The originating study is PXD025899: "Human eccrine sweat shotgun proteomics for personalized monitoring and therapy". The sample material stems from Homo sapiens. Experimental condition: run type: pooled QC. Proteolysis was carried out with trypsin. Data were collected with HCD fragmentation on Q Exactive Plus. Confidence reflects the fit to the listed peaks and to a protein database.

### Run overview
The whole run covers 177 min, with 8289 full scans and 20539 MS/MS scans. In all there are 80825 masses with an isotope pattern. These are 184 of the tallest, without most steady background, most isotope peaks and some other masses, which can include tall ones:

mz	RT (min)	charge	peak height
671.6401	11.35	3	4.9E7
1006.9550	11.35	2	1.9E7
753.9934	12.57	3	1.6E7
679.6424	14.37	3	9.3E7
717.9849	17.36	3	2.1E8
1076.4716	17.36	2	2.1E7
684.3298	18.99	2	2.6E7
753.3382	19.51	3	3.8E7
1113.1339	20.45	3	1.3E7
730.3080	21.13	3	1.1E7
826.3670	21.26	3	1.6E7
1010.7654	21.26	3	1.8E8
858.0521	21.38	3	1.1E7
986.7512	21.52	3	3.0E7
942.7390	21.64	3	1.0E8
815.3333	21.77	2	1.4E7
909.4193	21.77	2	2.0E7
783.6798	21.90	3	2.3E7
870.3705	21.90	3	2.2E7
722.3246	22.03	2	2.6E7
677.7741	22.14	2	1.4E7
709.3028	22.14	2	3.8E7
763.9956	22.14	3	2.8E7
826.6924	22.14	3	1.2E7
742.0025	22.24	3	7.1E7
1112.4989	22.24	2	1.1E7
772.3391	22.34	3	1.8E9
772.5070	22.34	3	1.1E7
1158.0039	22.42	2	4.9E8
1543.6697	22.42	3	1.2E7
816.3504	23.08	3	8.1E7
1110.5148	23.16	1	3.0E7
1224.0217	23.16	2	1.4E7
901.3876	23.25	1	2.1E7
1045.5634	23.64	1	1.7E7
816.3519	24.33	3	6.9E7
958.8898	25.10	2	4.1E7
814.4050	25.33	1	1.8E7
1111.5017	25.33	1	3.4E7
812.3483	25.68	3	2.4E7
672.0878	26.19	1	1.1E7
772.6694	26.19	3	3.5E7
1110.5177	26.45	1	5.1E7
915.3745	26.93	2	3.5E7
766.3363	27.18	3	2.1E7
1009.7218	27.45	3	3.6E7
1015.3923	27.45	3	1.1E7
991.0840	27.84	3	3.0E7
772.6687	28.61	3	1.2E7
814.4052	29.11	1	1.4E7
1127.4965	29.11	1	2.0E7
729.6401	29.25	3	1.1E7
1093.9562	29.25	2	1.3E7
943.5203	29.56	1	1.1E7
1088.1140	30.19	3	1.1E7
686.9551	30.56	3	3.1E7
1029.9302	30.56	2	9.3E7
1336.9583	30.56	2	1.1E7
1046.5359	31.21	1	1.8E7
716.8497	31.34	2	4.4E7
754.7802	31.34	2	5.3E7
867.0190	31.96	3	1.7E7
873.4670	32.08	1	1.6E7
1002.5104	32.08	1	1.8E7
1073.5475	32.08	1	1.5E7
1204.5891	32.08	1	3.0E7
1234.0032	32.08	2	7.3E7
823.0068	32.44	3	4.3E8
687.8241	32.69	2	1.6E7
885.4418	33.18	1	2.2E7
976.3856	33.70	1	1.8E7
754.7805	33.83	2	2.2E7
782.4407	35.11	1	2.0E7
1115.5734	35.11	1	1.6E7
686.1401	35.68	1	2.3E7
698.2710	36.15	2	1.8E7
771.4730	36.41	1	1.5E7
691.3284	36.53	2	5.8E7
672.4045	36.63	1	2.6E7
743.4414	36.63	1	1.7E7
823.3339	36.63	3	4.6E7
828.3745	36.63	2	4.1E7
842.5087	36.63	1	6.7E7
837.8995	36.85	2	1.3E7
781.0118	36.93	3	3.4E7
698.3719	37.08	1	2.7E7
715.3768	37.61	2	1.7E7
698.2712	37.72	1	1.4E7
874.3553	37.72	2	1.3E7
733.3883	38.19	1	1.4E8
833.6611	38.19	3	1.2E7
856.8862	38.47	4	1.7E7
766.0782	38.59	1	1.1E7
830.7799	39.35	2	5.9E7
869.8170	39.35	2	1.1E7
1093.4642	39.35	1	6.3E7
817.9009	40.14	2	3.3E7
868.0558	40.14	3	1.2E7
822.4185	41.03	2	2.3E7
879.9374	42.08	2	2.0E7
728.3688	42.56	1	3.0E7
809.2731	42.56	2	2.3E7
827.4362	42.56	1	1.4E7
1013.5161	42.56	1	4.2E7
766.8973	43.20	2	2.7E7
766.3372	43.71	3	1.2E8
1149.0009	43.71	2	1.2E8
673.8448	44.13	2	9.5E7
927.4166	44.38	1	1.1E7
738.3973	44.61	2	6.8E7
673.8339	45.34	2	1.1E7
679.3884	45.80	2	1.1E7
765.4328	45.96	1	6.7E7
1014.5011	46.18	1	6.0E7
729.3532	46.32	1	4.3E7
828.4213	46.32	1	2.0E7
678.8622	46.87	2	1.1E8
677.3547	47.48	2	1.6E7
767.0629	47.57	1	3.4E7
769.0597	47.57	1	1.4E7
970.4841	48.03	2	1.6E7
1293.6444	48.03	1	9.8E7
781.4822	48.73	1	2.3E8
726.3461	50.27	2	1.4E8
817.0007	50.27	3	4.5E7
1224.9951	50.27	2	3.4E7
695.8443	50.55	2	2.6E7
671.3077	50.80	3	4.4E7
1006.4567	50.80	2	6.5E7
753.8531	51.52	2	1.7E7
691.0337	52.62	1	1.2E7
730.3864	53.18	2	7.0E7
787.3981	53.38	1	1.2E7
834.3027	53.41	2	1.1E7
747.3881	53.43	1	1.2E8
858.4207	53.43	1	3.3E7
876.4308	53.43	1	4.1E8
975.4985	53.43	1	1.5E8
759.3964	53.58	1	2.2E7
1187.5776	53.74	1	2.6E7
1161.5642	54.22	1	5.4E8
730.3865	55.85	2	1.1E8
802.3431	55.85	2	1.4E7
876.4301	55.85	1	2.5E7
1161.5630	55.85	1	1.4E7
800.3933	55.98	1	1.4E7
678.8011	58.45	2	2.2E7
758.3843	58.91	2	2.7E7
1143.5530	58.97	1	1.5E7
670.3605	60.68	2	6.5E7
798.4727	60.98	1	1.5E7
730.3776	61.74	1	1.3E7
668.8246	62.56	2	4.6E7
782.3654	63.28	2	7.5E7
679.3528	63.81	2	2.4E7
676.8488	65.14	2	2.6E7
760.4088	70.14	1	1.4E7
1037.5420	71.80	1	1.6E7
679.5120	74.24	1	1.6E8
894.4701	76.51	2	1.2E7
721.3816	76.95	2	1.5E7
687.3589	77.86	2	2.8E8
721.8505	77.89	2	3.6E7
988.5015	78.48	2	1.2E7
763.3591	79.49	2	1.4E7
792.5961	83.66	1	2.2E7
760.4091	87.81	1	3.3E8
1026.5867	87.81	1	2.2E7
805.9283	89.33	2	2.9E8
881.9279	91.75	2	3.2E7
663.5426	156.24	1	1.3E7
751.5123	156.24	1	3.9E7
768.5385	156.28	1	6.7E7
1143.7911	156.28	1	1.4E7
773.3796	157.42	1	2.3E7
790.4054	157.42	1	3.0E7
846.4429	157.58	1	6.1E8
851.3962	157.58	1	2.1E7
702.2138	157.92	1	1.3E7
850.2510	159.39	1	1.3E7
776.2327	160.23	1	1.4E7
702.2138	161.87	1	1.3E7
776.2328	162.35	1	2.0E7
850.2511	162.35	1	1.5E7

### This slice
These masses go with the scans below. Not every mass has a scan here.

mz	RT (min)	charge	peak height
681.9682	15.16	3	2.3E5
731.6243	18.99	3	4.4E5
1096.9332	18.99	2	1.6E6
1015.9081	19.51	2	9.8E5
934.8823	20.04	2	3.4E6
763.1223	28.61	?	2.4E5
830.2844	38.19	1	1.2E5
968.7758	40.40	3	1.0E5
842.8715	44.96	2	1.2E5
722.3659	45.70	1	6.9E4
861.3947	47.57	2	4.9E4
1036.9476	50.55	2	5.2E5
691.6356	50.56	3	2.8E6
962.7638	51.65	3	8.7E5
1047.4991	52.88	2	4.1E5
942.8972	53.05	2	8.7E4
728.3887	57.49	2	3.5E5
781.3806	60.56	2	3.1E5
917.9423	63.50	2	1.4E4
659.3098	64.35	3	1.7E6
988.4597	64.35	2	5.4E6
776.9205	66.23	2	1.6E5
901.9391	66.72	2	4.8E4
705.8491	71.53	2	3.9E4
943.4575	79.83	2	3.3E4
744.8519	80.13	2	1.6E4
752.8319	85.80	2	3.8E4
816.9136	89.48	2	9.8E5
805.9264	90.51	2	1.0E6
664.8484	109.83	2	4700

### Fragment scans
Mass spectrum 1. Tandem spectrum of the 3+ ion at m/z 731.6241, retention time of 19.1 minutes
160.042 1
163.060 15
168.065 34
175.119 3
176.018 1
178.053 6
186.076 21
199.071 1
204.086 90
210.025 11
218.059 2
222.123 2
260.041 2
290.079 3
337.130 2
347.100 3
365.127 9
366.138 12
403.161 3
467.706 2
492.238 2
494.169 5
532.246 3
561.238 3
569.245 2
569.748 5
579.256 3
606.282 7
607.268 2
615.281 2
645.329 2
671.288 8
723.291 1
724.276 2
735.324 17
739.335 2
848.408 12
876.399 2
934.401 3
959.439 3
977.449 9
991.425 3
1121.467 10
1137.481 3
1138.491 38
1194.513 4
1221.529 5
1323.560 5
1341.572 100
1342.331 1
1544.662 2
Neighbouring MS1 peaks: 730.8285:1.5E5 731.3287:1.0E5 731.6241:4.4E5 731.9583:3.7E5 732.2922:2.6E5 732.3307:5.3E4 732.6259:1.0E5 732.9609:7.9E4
Candidate sequences:
* FGC(cam)EIENN(HexNAc2Hex4)R - 90%
What each peak is: ox HexNAc-2H2O at 168.065 | y1 at 175.119 | ox HexNAc-H2O at 186.076 | ox HexNAc at 204.086 | internal-GC(cam) at 218.059 | internal-C(cam)E at 290.079 | a3 at 337.130 | internal-GC(cam)E at 347.100 | b3 at 365.127 | ox HexHexNAc at 366.138 | internal-C(cam)EI at 403.161 | y7^2+ at 467.706 | b4 at 494.169 | y4 at 532.246 | Y0^2+ at 569.748 | y5 at 645.329 | Y1^2+ at 671.288 | y7 at 934.401 | y8 at 991.425 | Y0 at 1138.491 | Y1 at 1341.572 | Y2 at 1544.662

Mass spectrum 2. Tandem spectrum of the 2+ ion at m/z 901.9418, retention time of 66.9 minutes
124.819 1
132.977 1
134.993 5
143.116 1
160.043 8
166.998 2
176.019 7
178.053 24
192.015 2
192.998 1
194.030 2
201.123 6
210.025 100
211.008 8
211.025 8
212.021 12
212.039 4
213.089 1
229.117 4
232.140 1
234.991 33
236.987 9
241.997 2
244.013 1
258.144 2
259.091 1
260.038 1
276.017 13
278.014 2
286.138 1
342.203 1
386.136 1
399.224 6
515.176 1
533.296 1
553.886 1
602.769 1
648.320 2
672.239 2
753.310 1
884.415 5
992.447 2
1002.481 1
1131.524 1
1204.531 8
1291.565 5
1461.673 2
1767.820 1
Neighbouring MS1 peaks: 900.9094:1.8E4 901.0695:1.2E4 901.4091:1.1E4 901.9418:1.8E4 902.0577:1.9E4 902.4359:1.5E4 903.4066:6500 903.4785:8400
Candidate sequences:
* DIIGLSPDSQEDESGIK - 90%
What each peak is: a2 at 201.123 | b2 at 229.117 | b3 at 342.203 | b4 at 399.224 | y5 at 533.296 | y11^2+ at 602.769 | y6 at 648.320 | y9 at 992.447 | y11 at 1204.531 | y12 at 1291.565 | y14 at 1461.673

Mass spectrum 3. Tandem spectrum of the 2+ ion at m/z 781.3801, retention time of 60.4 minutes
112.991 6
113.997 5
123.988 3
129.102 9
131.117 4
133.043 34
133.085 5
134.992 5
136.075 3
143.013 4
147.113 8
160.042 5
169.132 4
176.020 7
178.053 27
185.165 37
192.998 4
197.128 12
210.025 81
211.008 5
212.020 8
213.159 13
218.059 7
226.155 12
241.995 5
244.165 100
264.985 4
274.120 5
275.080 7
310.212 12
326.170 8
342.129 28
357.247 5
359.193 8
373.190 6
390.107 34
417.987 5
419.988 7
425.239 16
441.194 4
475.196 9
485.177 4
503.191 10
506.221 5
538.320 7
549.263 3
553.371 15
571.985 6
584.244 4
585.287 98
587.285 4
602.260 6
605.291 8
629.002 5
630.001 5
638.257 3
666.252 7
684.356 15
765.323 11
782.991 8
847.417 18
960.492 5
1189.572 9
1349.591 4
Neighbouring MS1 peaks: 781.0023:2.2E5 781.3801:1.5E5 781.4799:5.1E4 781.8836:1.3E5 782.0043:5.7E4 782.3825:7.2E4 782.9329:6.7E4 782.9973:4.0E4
Candidate sequences:
* VLC(cam)GGDIYVPEDPK - 99%
What each peak is: y1-H2O at 129.102 | imm. C(cam) at 133.043 | imm. Y at 136.075 | y1 at 147.113 | internal-VP-CO at 169.132 | a2 at 185.165 | internal-VP at 197.128 | b2 at 213.159 | internal-C(cam)G at 218.059 | y2-H2O at 226.155 | y2 at 244.165 | internal-LC(cam) at 274.120 | internal-C(cam)GG at 275.080 | internal-VPE at 326.170 | internal-PED at 342.129 | y3 at 359.193 | b3 at 373.190 | internal-C(cam)GGD at 390.107 | b6-H2O at 584.244 | y5 at 585.287 | b6 at 602.260 | y6 at 684.356 | y7 at 847.417 | y11 at 1189.572 | y12 at 1349.591

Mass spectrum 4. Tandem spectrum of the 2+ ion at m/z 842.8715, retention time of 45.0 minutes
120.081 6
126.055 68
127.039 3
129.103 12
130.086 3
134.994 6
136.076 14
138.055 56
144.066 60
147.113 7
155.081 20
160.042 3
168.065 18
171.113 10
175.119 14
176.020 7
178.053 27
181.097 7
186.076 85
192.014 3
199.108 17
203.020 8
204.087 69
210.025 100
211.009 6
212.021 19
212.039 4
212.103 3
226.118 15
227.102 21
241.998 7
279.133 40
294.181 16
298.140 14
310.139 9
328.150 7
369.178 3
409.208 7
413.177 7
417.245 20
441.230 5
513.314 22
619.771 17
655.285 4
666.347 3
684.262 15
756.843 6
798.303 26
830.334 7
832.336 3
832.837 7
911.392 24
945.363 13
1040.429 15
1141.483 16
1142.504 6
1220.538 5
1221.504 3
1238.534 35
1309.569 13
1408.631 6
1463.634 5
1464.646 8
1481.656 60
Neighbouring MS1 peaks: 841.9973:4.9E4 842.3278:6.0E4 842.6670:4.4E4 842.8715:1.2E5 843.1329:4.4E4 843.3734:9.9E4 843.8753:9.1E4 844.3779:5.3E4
Candidate sequences:
* ATAPTELNC(cam)DDFK with O-linked sugar of composition HexNAc1 (+203.079 Da) (unlocalised) - 90%
What each peak is: imm. F at 120.081 | y1-H2O at 129.103 | y1-NH3 at 130.086 | ox HexNAc fragment at 138.055 | ox HexNAc fragment at 144.066 | y1 at 147.113 | b2-H2O at 155.081 | ox HexNAc-2H2O at 168.065 | internal-PT-CO at 171.113 | internal-PT-H2O at 181.097 | ox HexNAc-H2O at 186.076 | internal-PT at 199.108 | ox HexNAc at 204.087 | b3-H2O at 226.118 | y2 at 294.181 | internal-PTE-H2O at 310.139 | internal-PTE at 328.150 | y3 at 409.208 | y10^2+ at 619.771 | y11^2+ at 655.285 | b7-H2O at 666.347 | y5 at 684.262 | y6 at 798.303 | y7 at 911.392 | y8 at 1040.429 | y9 at 1141.483 | y10-NH3 at 1221.504 | y10 at 1238.534 | y11 at 1309.569 | Y0 at 1481.656

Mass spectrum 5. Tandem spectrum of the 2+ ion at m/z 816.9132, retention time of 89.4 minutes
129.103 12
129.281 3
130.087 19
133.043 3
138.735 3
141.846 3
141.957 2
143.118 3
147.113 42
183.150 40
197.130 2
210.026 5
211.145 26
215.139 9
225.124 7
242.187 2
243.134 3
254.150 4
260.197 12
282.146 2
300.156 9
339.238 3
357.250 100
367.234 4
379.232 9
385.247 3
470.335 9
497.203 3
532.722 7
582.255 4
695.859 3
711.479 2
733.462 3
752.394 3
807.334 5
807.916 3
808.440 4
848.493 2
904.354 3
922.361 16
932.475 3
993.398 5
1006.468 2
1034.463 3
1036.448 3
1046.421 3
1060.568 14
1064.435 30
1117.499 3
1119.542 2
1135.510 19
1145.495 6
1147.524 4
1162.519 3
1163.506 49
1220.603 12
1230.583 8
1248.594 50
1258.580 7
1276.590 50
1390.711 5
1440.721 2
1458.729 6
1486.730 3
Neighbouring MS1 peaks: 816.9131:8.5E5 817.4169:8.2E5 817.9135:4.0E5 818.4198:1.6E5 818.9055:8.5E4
Candidate sequences:
* ELGIC(cam)PDDAAVIPIK and a sodium ion in place of a proton (+21.982 Da), position not fixed by the fragments - 90%
What each peak is: y1-H2O at 129.103 | y1-NH3 at 130.087 | imm. C(cam) at 133.043 | y1 at 147.113 | internal-IP-CO at 183.150 | internal-IP at 211.145 | a2 at 215.139 | b2-H2O at 225.124 | y2-H2O at 242.187 | b2 at 243.134 | y2 at 260.197 | b3-H2O at 282.146 | b3 at 300.156 | y3-H2O at 339.238 | y3 at 357.250 | y4 at 470.335 | y13^2+ at 695.859 | y7 at 711.479 | y14^2+ at 752.394 | precursor-H2O^2+ at 807.916 | y8 at 848.493 | b8-H2O at 904.354 | b8 at 922.361 | b9 at 993.398 | a10 at 1036.448 | b10-H2O at 1046.421 | y10 at 1060.568 | b10 at 1064.435 | a11 at 1135.510 | b11-H2O at 1145.495 | b11 at 1163.506 | y11 at 1220.603 | a12 at 1248.594 | b12-H2O at 1258.580 | b12 at 1276.590 | y13 at 1390.711 | a14 at 1458.729 | b14 at 1486.730

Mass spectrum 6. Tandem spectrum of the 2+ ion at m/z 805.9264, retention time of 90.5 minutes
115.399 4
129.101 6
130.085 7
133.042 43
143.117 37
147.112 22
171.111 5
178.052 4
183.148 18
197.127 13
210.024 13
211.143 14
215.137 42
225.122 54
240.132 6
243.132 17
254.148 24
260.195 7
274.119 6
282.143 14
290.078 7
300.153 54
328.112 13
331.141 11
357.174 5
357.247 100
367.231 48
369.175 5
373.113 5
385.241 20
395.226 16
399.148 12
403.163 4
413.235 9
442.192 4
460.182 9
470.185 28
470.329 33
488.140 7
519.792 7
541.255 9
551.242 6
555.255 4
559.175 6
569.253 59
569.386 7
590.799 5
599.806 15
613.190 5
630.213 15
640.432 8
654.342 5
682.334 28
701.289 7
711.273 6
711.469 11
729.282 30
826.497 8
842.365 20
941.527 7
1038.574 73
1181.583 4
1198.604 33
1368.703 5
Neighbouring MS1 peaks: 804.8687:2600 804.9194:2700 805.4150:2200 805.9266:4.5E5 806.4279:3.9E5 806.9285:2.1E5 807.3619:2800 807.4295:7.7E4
Against scan 5, this peptide measures about 21.97 Da lighter. Recurring here: scan 5's b2, b3, y1, y2, y3, y4 and y7. Shifted by that mass: that scan's y10 to 1038.574, y11 to 1198.604.
Candidate sequences:
* ELGIC(cam)PDDAAVIPIK - 99%
What each peak is: y1-H2O at 129.101 | y1-NH3 at 130.085 | imm. C(cam) at 133.042 | internal-LG-CO at 143.117 | y1 at 147.112 | internal-LG at 171.111 | internal-IP-CO at 183.148 | internal-IP at 211.143 | a2 at 215.137 | b2-H2O at 225.122 | b2 at 243.132 | y2 at 260.195 | internal-IC(cam) at 274.119 | b3-H2O at 282.143 | b3 at 300.153 | internal-PDD at 328.112 | internal-GIC(cam) at 331.141 | internal-DAAV at 357.174 | y3 at 357.247 | internal-C(cam)PD at 373.113 | a4 at 385.241 | b4-H2O at 395.226 | internal-PDDA at 399.148 | b4 at 413.235 | internal-PDDAA at 470.185 | y4 at 470.329 | internal-C(cam)PDD at 488.140 | y10^2+ at 519.792 | b5-H2O at 555.255 | internal-PDDAAV at 569.253 | y11-H2O^2+ at 590.799 | y11^2+ at 599.806 | y6 at 640.432 | y7 at 711.469 | y8 at 826.497 | y9 at 941.527 | y10 at 1038.574 | y11-NH3 at 1181.583 | y11 at 1198.604 | y13 at 1368.703

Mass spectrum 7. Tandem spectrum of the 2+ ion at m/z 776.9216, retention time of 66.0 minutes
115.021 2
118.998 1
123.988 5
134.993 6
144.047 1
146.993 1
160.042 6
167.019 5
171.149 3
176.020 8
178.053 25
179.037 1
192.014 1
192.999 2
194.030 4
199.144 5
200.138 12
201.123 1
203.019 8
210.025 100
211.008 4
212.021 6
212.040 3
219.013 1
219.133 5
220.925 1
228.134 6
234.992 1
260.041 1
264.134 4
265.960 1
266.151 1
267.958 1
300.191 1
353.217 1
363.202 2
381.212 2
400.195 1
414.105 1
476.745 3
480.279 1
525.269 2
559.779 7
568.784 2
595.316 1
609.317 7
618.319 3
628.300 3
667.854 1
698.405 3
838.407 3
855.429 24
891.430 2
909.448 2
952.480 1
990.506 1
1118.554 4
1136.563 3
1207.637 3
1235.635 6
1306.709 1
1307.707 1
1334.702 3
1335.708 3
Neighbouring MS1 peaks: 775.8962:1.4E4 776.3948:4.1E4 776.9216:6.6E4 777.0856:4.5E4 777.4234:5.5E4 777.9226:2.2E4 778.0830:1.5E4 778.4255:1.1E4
Candidate sequences:
* NILDRQDPPSVVVT - 99%
What each peak is: a2 at 200.138 | y2-H2O at 201.123 | y2 at 219.133 | b2 at 228.134 | y3-H2O at 300.191 | internal-PPSV at 381.212 | internal-DRQ at 400.195 | b8^2+ at 476.745 | internal-PPSVV at 480.279 | b9^2+ at 525.269 | b10-H2O^2+ at 559.779 | b10^2+ at 568.784 | b5-NH3 at 595.316 | b11-H2O^2+ at 609.317 | b11^2+ at 618.319 | b12^2+ at 667.854 | y7 at 698.405 | b7-NH3 at 838.407 | b7 at 855.429 | b8 at 952.480 | b10-H2O at 1118.554 | b10 at 1136.563 | a11 at 1207.637 | b11 at 1235.635 | a12 at 1306.709 | a12 iso1 at 1307.707 | b12 at 1334.702 | b12 iso1 at 1335.708

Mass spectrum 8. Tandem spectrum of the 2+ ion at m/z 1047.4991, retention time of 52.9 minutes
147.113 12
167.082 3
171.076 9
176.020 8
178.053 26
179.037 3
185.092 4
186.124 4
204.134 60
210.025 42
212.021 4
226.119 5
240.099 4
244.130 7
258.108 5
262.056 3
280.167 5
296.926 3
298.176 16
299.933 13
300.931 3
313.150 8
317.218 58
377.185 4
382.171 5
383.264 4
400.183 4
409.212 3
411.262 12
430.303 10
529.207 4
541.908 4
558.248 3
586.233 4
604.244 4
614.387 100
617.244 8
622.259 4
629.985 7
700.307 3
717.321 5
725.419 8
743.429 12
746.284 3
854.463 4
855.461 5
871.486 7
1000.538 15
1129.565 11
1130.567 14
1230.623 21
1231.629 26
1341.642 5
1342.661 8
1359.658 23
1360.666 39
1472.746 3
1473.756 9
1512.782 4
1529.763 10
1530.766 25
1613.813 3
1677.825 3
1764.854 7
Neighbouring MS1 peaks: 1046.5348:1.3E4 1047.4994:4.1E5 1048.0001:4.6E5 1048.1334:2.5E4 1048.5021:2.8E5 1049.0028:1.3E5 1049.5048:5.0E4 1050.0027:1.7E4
Candidate sequences:
* AATSSM(ox)GLETEEQEPSIIGK - 99%
What each peak is: y1 at 147.113 | internal-PS-H2O at 167.082 | internal-PS at 185.092 | y2-H2O at 186.124 | y2 at 204.134 | b3-H2O at 226.119 | internal-EQ-H2O at 240.099 | b3 at 244.130 | internal-EQ at 258.108 | internal-PSI-H2O at 280.167 | internal-PSI at 298.176 | b4-H2O at 313.150 | y3 at 317.218 | b5-H2O at 400.183 | internal-PSII at 411.262 | y4 at 430.303 | b7-CH4SO at 558.248 | b7-H2O at 604.244 | y6 at 614.387 | b7 at 622.259 | b8-H2O at 717.321 | y7-H2O at 725.419 | y7 at 743.429 | y8-NH3 at 854.463 | y8-NH3 iso1 at 855.461 | y8 at 871.486 | y9 at 1000.538 | y10 at 1129.565 | y10 iso1 at 1130.567 | y11 at 1230.623 | y11 iso1 at 1231.629 | y12-H2O at 1341.642 | y12 at 1359.658 | y13 at 1472.746 | y14 at 1529.763

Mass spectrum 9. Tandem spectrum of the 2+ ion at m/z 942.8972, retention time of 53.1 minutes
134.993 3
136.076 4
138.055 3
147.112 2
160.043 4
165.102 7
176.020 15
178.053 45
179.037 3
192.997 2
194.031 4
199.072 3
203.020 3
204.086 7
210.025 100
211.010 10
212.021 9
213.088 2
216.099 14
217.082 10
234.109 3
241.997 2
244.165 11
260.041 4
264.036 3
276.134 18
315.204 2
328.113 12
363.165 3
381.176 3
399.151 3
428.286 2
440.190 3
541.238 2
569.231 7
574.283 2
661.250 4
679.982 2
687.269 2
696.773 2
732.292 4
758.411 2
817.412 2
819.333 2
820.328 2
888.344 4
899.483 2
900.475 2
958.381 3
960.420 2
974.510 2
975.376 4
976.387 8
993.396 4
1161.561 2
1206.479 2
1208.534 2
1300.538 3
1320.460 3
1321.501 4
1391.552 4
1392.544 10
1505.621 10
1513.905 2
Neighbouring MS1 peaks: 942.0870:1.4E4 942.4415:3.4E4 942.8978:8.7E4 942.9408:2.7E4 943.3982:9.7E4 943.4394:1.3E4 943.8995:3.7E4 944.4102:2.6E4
Candidate sequences:
* SGSAHEYSSSPDDAIFQS - 90%
What each peak is: imm. Y at 136.076 | y2-H2O at 216.099 | y2-NH3 at 217.082 | y2 at 234.109 | y3-H2O at 363.165 | y3 at 381.176 | b5 at 440.190 | a6 at 541.238 | b6 at 569.231 | b14-H2O^2+ at 687.269 | b7 at 732.292 | b8 at 819.333 | b9-H2O at 888.344 | b10-H2O at 975.376 | b10 at 993.396 | b14 at 1391.552

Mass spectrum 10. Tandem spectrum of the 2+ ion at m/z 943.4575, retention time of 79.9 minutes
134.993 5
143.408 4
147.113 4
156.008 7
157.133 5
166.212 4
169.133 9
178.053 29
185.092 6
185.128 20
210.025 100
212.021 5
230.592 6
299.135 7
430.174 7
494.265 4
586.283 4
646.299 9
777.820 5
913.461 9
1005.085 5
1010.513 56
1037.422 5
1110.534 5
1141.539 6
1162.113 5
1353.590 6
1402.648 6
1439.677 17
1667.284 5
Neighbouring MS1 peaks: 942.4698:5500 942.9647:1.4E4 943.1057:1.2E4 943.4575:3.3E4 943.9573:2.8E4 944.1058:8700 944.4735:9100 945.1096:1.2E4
Candidate sequences:
* IAFDPSNMPPGIEASPDK - 90%
What each peak is: y1 at 147.113 | a2 at 157.133 | b2 at 185.128 | internal-PSN at 299.135 | internal-PSNM at 430.174 | y6 at 646.299 | y9 at 913.461 | y10 at 1010.513 | y11 at 1141.539 | y14 at 1439.677

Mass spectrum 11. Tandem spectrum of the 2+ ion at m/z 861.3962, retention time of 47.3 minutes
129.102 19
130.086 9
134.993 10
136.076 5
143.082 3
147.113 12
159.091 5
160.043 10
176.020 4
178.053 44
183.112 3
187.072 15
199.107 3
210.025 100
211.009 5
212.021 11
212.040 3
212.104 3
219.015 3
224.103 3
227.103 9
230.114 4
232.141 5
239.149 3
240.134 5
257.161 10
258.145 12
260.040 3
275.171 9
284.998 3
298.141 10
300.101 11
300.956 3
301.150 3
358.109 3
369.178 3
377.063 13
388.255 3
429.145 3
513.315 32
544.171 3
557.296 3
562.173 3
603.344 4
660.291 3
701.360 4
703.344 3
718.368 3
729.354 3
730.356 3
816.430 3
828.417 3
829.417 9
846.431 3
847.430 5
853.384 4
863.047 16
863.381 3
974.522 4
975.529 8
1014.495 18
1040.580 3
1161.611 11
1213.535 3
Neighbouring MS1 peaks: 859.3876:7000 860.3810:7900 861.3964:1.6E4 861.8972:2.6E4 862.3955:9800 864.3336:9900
Candidate sequences:
* EGMEDWKQDSQLQK - 99%
What each peak is: y1-H2O at 129.102 | y1-NH3 at 130.086 | y1 at 147.113 | imm. W at 159.091 | b2 at 187.072 | y2-H2O at 257.161 | y2-NH3 at 258.145 | y2 at 275.171 | b3-H2O at 300.101 | y3 at 388.255 | b4-H2O at 429.145 | b5-H2O at 544.171 | b5 at 562.173 | y5 at 603.344 | y6 at 718.368 | y7-H2O at 828.417 | y7 at 846.431 | y8 at 974.522

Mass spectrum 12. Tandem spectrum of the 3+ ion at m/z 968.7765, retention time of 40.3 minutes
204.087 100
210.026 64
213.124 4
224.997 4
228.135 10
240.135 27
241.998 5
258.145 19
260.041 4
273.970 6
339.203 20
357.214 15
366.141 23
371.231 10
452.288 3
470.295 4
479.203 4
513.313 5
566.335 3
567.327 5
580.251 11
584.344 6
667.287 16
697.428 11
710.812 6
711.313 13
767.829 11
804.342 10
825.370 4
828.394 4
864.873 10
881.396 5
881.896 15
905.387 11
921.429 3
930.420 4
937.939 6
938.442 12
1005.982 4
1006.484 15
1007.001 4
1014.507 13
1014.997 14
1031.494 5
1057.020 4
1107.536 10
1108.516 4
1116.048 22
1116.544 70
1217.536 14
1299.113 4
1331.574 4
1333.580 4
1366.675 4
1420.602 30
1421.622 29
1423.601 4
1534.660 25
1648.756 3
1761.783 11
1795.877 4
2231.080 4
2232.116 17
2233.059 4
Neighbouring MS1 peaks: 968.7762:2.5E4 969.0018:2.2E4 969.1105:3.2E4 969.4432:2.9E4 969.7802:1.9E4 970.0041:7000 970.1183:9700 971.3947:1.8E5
Candidate sequences:
* VASVININPNTTHSTGSC(cam)R with an N-glycan of about 876 Da, composition not settled - 90%
What each peak is: ox HexNAc at 204.087 | internal-IN at 228.135 | b3-H2O at 240.135 | b3 at 258.145 | b4-H2O at 339.203 | b4 at 357.214 | ox HexHexNAc at 366.141 | internal-ASVI at 371.231 | b5-H2O at 452.288 | b5 at 470.295 | y4 at 479.203 | b6-H2O at 566.335 | y5 at 580.251 | b6 at 584.344 | y6 at 667.287 | b7 at 697.428 | y7 at 804.342 | y8 at 905.387 | Y0^2+ at 1014.507 | Y1^2+ at 1116.048 | y11 at 1217.536 | y12 at 1331.574 | Y1 at 2231.080

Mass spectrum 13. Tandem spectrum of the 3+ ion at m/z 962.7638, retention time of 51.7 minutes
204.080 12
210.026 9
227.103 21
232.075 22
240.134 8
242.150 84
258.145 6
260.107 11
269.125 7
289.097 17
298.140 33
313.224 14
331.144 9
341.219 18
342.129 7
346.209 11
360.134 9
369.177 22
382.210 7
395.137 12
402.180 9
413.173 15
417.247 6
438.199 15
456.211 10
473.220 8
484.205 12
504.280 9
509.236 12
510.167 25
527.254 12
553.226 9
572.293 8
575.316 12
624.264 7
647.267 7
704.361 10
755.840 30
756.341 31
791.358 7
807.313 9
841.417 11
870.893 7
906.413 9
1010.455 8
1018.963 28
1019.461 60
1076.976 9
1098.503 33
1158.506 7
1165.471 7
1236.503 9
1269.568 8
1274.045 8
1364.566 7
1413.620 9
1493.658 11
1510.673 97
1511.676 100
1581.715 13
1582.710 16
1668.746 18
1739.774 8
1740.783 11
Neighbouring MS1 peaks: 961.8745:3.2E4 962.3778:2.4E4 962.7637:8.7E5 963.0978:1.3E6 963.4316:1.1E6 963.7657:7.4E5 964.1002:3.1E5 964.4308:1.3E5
Candidate sequences:
* GALVC(cam)AYDPEAASAPGSGNPC(cam)HEASAAQK - 99%
What each peak is: internal-C(cam)A-CO at 204.080 | internal-PE at 227.103 | internal-C(cam)A at 232.075 | b3 at 242.150 | y2-NH3 at 258.145 | internal-VC(cam) at 260.107 | internal-GNP at 269.125 | internal-PEA at 298.140 | a4 at 313.224 | internal-VC(cam)A at 331.144 | b4 at 341.219 | internal-DPE at 342.129 | y3 at 346.209 | internal-PEAA at 369.177 | internal-C(cam)AY at 395.137 | y4 at 417.247 | internal-PEAAS at 456.211 | y5 at 504.280 | internal-C(cam)AYD at 510.167 | b6 at 572.293 | y6 at 575.316 | y7 at 704.361 | y15^2+ at 755.840 | y15^2+ iso1 at 756.341 | y16^2+ at 791.358 | y8 at 841.417 | y21-NH3^2+ at 1010.455 | y21^2+ at 1018.963 | y21^2+ iso1 at 1019.461 | y10 at 1098.503 | y12 at 1269.568 | y14 at 1413.620 | y15-NH3 at 1493.658 | y15 at 1510.673 | y15 iso1 at 1511.676 | y16 at 1581.715 | y16 iso1 at 1582.710 | y17 at 1668.746 | y18 at 1739.774 | y18 iso1 at 1740.783

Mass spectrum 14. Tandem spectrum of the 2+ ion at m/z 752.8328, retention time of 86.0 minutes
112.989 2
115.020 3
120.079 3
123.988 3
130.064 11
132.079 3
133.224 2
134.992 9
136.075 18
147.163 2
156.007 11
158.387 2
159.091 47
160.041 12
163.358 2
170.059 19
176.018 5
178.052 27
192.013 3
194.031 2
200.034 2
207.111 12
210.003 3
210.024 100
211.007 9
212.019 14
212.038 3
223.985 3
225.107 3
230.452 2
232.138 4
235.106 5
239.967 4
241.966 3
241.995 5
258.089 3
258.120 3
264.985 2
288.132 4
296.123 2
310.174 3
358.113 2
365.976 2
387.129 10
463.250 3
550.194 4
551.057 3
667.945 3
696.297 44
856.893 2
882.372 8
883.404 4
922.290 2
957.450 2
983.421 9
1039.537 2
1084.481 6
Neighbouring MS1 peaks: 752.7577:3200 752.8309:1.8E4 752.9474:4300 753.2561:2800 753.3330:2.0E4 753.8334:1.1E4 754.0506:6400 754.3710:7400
Candidate sequences:
* YAWTTWPC(cam)EYK - 99%
What each peak is: imm. Y at 136.075 | imm. W at 159.091 | a2 at 207.111 | b2 at 235.106 | y2 at 310.174 | internal-PC(cam)E at 387.129 | internal-PC(cam)EY at 550.194 | y5 at 696.297 | y6 at 882.372 | y7 at 983.421

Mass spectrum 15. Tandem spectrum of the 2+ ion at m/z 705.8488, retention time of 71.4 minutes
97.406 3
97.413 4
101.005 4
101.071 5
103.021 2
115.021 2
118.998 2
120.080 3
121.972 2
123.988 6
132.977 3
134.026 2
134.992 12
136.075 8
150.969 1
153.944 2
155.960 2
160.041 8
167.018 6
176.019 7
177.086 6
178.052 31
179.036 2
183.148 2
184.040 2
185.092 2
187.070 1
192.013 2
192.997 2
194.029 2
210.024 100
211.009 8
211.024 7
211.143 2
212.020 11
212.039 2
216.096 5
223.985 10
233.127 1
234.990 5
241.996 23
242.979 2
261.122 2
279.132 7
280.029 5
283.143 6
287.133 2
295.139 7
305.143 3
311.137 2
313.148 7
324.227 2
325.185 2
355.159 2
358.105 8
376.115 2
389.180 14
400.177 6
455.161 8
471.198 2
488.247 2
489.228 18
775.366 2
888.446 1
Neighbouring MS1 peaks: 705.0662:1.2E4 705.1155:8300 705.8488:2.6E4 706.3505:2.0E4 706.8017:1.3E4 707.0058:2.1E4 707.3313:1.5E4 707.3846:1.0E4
Candidate sequences:
* YFSSNPIIPSQSA - 45%
* anything else - 55%
What each peak is: imm. Q at 101.071 | imm. F at 120.080 | imm. Y at 136.075 | y2 at 177.086 | a2 at 283.143 | y3-H2O at 287.133 | y3 at 305.143 | b2 at 311.137 | y5 at 489.228

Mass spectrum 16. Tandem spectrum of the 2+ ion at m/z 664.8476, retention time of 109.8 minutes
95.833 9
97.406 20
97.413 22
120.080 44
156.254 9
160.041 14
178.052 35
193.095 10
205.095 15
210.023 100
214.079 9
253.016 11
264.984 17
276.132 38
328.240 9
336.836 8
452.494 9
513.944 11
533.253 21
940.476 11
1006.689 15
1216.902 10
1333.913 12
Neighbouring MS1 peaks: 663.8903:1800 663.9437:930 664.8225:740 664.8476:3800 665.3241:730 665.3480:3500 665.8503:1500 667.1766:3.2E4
Candidate sequences:
* FGAIFFLPDSSK - 85%
* anything else - 15%
What each peak is: imm. F at 120.080 | b2 at 205.095 | b3 at 276.132 | y5 at 533.253 | y8 at 940.476

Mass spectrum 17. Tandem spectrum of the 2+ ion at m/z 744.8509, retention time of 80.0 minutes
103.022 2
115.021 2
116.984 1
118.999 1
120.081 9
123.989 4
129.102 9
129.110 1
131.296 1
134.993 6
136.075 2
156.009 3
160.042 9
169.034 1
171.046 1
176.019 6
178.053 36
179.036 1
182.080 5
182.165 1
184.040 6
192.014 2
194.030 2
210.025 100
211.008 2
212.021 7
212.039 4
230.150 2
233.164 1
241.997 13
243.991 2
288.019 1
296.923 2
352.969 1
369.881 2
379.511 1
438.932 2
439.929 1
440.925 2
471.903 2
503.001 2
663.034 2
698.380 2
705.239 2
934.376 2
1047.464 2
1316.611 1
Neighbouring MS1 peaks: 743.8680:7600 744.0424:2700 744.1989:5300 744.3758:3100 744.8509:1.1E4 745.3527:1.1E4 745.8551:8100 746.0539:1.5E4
Candidate sequences:
* TKPSDEEM(ox)LFIY - 55%
* anything else - 45%
What each peak is: imm. F at 120.081 | imm. Y at 136.075 | y1 at 182.080 | b2 at 230.150 | b8 at 934.376 | b9 at 1047.464

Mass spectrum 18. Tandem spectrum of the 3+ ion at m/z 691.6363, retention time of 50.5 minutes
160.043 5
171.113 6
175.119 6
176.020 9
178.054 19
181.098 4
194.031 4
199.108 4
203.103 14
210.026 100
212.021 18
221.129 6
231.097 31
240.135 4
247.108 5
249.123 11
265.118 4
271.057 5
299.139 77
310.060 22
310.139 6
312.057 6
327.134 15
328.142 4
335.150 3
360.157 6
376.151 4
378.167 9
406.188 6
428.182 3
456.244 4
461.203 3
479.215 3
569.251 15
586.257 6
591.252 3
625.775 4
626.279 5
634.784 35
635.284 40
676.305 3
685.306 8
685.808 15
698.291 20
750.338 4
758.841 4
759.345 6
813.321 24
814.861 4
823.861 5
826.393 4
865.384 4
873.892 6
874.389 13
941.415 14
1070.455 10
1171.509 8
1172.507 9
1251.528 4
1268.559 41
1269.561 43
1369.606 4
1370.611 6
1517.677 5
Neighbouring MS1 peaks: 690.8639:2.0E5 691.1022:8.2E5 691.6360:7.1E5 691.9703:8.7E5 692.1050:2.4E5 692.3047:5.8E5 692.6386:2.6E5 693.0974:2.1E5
Candidate sequences:
* YYTEFTPTEKDEYAC(cam)R - 99%
What each peak is: internal-TP-CO at 171.113 | y1 at 175.119 | internal-TP-H2O at 181.098 | internal-TP at 199.108 | internal-TE-CO at 203.103 | internal-FT-CO at 221.129 | internal-TE at 231.097 | internal-YT-H2O at 247.108 | internal-FT at 249.123 | internal-YT at 265.118 | a2 at 299.139 | b2 at 327.134 | y2 at 335.150 | internal-TEF-H2O at 360.157 | internal-TEF at 378.167 | y3 at 406.188 | b3 at 428.182 | internal-PTEK at 456.244 | internal-TEFT at 479.215 | y4 at 569.251 | y9^2+ at 586.257 | y10-H2O^2+ at 625.775 | y10-H2O^2+ iso1 at 626.279 | y10^2+ at 634.784 | y10^2+ iso1 at 635.284 | y11-H2O^2+ at 676.305 | y11^2+ at 685.306 | y5 at 698.291 | y12^2+ at 758.841 | y12^2+ iso1 at 759.345 | y6 at 813.321 | y14^2+ at 873.892 | y7 at 941.415 | y8 at 1070.455 | y9 at 1171.509 | y9 iso1 at 1172.507 | y10-NH3 at 1251.528 | y10 at 1268.559 | y10 iso1 at 1269.561 | y11 at 1369.606 | y11 iso1 at 1370.611

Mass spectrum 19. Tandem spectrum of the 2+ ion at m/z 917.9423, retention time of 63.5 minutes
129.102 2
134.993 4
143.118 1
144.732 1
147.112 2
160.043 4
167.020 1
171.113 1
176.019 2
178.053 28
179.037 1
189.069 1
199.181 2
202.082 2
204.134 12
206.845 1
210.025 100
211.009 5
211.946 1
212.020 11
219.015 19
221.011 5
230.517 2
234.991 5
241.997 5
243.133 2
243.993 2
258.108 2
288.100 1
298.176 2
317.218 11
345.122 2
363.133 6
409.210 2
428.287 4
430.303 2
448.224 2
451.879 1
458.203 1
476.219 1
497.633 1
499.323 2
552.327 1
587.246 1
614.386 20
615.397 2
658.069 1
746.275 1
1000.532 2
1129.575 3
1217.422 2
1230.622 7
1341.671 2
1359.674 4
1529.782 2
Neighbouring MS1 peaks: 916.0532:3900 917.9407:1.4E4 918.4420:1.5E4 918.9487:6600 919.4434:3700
Against scan 8, the neutral mass is about 259.11 Da lighter. Recurring here: scan 8's y3, y4, y6, y9, y10, y11, y12 and y14.
Candidate sequences:
* SSMGLETEEQEPSIIGK - 99%
What each peak is: y1-H2O at 129.102 | y1 at 147.112 | y2 at 204.134 | b3-H2O at 288.100 | internal-PSI at 298.176 | y3 at 317.218 | b4-H2O at 345.122 | b4 at 363.133 | y4 at 430.303 | a5 at 448.224 | b5-H2O at 458.203 | b5 at 476.219 | y5-H2O at 499.323 | b6-H2O at 587.246 | y6 at 614.386 | y9 at 1000.532 | y10 at 1129.575 | y11 at 1230.622 | y12 at 1359.674 | y14 at 1529.782

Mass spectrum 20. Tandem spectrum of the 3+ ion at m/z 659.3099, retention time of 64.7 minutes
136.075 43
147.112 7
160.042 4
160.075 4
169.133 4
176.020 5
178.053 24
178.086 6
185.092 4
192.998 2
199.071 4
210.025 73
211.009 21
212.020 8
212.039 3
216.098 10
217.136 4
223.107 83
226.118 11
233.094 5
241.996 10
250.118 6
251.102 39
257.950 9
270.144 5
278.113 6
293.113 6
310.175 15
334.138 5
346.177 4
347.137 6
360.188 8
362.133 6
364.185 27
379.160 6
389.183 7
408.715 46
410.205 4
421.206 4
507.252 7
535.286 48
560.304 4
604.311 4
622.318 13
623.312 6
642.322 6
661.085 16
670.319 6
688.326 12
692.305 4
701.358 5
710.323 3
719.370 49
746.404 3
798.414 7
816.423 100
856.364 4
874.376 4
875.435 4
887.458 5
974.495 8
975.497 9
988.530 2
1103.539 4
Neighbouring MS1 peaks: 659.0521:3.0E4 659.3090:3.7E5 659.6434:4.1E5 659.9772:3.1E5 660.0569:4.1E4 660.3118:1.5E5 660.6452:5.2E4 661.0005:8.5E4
Candidate sequences:
* SYLMTNYESAPPSPQYK - 99%
What each peak is: imm. Y at 136.075 | y1 at 147.112 | internal-PS at 185.092 | internal-TN at 216.098 | a2 at 223.107 | internal-PQ at 226.118 | b2-H2O at 233.094 | internal-NY-CO at 250.118 | b2 at 251.102 | internal-NY at 278.113 | internal-YE at 293.113 | y2 at 310.175 | b3-H2O at 346.177 | internal-MTN at 347.137 | y6^2+ at 360.188 | b3 at 364.185 | internal-TNY at 379.160 | internal-PQY at 389.183 | y7^2+ at 408.715 | internal-PSPQ at 410.205 | y3-NH3 at 421.206 | internal-PPSPQ at 507.252 | y4 at 535.286 | y5-H2O at 604.311 | y5 at 622.318 | internal-PPSPQY at 670.319 | b6-H2O at 692.305 | y6-H2O at 701.358 | y6 at 719.370 | y7-H2O at 798.414 | y7 at 816.423 | y8 at 887.458 | y9 at 974.495 | y9 iso1 at 975.497 | y10 at 1103.539

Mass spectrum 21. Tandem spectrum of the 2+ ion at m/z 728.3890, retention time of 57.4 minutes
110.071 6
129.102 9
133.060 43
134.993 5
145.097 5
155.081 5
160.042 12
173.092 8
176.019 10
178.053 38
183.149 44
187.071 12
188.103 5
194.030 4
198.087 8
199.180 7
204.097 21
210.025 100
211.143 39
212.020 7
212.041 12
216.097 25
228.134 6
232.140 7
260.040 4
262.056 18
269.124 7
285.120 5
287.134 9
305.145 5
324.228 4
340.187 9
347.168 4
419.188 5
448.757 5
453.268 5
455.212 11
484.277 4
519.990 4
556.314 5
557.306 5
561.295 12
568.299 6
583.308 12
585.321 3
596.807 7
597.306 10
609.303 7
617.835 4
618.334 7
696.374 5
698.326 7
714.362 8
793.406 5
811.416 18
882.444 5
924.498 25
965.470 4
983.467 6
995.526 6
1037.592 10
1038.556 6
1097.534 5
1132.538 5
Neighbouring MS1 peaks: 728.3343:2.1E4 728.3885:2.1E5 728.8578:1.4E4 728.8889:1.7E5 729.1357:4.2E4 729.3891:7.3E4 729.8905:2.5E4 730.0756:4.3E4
Candidate sequences:
* IPIEDKDLINTAN - 99%
What each peak is: y1 at 133.060 | a2 at 183.149 | y2-NH3 at 187.071 | y2 at 204.097 | b2 at 211.143 | y3-H2O at 287.134 | y3 at 305.145 | b3 at 324.228 | b6-NH3^2+ at 340.187 | y4 at 419.188 | b4 at 453.268 | internal-PIED at 455.212 | b5 at 568.299 | internal-PIEDK at 583.308 | b11-H2O^2+ at 617.835 | b11-NH3^2+ at 618.334 | b7-H2O at 793.406 | b7 at 811.416 | b8 at 924.498 | b9 at 1037.592 | y10 at 1132.538

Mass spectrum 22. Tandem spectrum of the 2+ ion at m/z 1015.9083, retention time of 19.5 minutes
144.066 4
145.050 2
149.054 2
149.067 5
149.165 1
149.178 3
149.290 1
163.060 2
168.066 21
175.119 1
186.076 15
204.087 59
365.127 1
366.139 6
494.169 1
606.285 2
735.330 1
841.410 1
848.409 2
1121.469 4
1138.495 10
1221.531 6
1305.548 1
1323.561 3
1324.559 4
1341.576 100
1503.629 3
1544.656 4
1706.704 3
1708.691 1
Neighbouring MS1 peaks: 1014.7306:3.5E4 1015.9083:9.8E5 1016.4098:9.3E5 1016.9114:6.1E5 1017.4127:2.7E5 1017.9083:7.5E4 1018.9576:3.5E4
Candidate sequences:
* FGC(cam)EIENN(HexNAc2Hex3)R - 90%
What each peak is: ox HexNAc fragment at 144.066 | ox HexNAc-2H2O at 168.066 | y1 at 175.119 | ox HexNAc-H2O at 186.076 | ox HexNAc at 204.087 | b3 at 365.127 | ox HexHexNAc at 366.139 | b4 at 494.169 | Y0 at 1138.495 | Y1 at 1341.576 | Y2 at 1544.656 | Y3 at 1706.704

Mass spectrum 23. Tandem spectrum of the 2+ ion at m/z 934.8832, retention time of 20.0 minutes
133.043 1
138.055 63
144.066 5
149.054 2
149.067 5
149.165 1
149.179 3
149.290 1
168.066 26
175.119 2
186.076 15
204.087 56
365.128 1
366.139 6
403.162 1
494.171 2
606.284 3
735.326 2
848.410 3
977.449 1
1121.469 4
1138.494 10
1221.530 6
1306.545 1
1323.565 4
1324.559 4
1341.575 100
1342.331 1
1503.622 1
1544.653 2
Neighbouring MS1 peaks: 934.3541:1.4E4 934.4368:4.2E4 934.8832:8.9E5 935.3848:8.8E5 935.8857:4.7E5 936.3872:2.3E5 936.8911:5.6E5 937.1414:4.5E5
Candidate sequences:
* FGC(cam)EIENN(HexNAc2Hex2)R - 90%
What each peak is: imm. C(cam) at 133.043 | ox HexNAc fragment at 138.055 | ox HexNAc fragment at 144.066 | ox HexNAc-2H2O at 168.066 | y1 at 175.119 | ox HexNAc-H2O at 186.076 | ox HexNAc at 204.087 | b3 at 365.128 | ox HexHexNAc at 366.139 | internal-C(cam)EI at 403.162 | b4 at 494.171 | Y0 at 1138.494 | Y1 at 1341.575 | Y2 at 1544.653

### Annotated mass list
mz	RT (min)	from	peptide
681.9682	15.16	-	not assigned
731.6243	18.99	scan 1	FGC(cam)EIENN(HexNAc2Hex4)R
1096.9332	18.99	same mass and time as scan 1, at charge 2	FGC(cam)EIENN(HexNAc2Hex4)R
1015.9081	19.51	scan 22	FGC(cam)EIENN(HexNAc2Hex3)R
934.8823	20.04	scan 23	FGC(cam)EIENN(HexNAc2Hex2)R
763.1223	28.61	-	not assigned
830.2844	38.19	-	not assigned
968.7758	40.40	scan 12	VASVININPNTTHSTGSC(cam)R, glycosylated (about 876 Da of glycan, composition uncertain)
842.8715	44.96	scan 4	ATAPTELNC(cam)DDFK with O-linked sugar of composition HexNAc1 (+203.079 Da); the site is not settled
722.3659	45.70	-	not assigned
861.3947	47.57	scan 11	EGMEDWKQDSQLQK
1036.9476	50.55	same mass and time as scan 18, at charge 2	YYTEFTPTEKDEYAC(cam)R
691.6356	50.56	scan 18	YYTEFTPTEKDEYAC(cam)R
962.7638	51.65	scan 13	GALVC(cam)AYDPEAASAPGSGNPC(cam)HEASAAQK
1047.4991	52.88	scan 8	AATSSM(ox)GLETEEQEPSIIGK
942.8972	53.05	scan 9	SGSAHEYSSSPDDAIFQS
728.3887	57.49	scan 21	IPIEDKDLINTAN
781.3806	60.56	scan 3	VLC(cam)GGDIYVPEDPK
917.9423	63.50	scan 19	SSMGLETEEQEPSIIGK
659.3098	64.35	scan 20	SYLMTNYESAPPSPQYK
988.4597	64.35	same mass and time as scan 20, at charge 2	SYLMTNYESAPPSPQYK
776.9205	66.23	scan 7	NILDRQDPPSVVVT
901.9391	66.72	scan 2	DIIGLSPDSQEDESGIK
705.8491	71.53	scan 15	YFSSNPIIPSQSA (only a guess)
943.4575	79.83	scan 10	IAFDPSNMPPGIEASPDK
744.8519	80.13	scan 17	TKPSDEEM(ox)LFIY (uncertain)
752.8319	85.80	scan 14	YAWTTWPC(cam)EYK
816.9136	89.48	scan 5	ELGIC(cam)PDDAAVIPIK, carrying a sodium ion in place of a proton (+21.982 Da) at an undetermined site
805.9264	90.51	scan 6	ELGIC(cam)PDDAAVIPIK
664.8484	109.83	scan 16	FGAIFFLPDSSK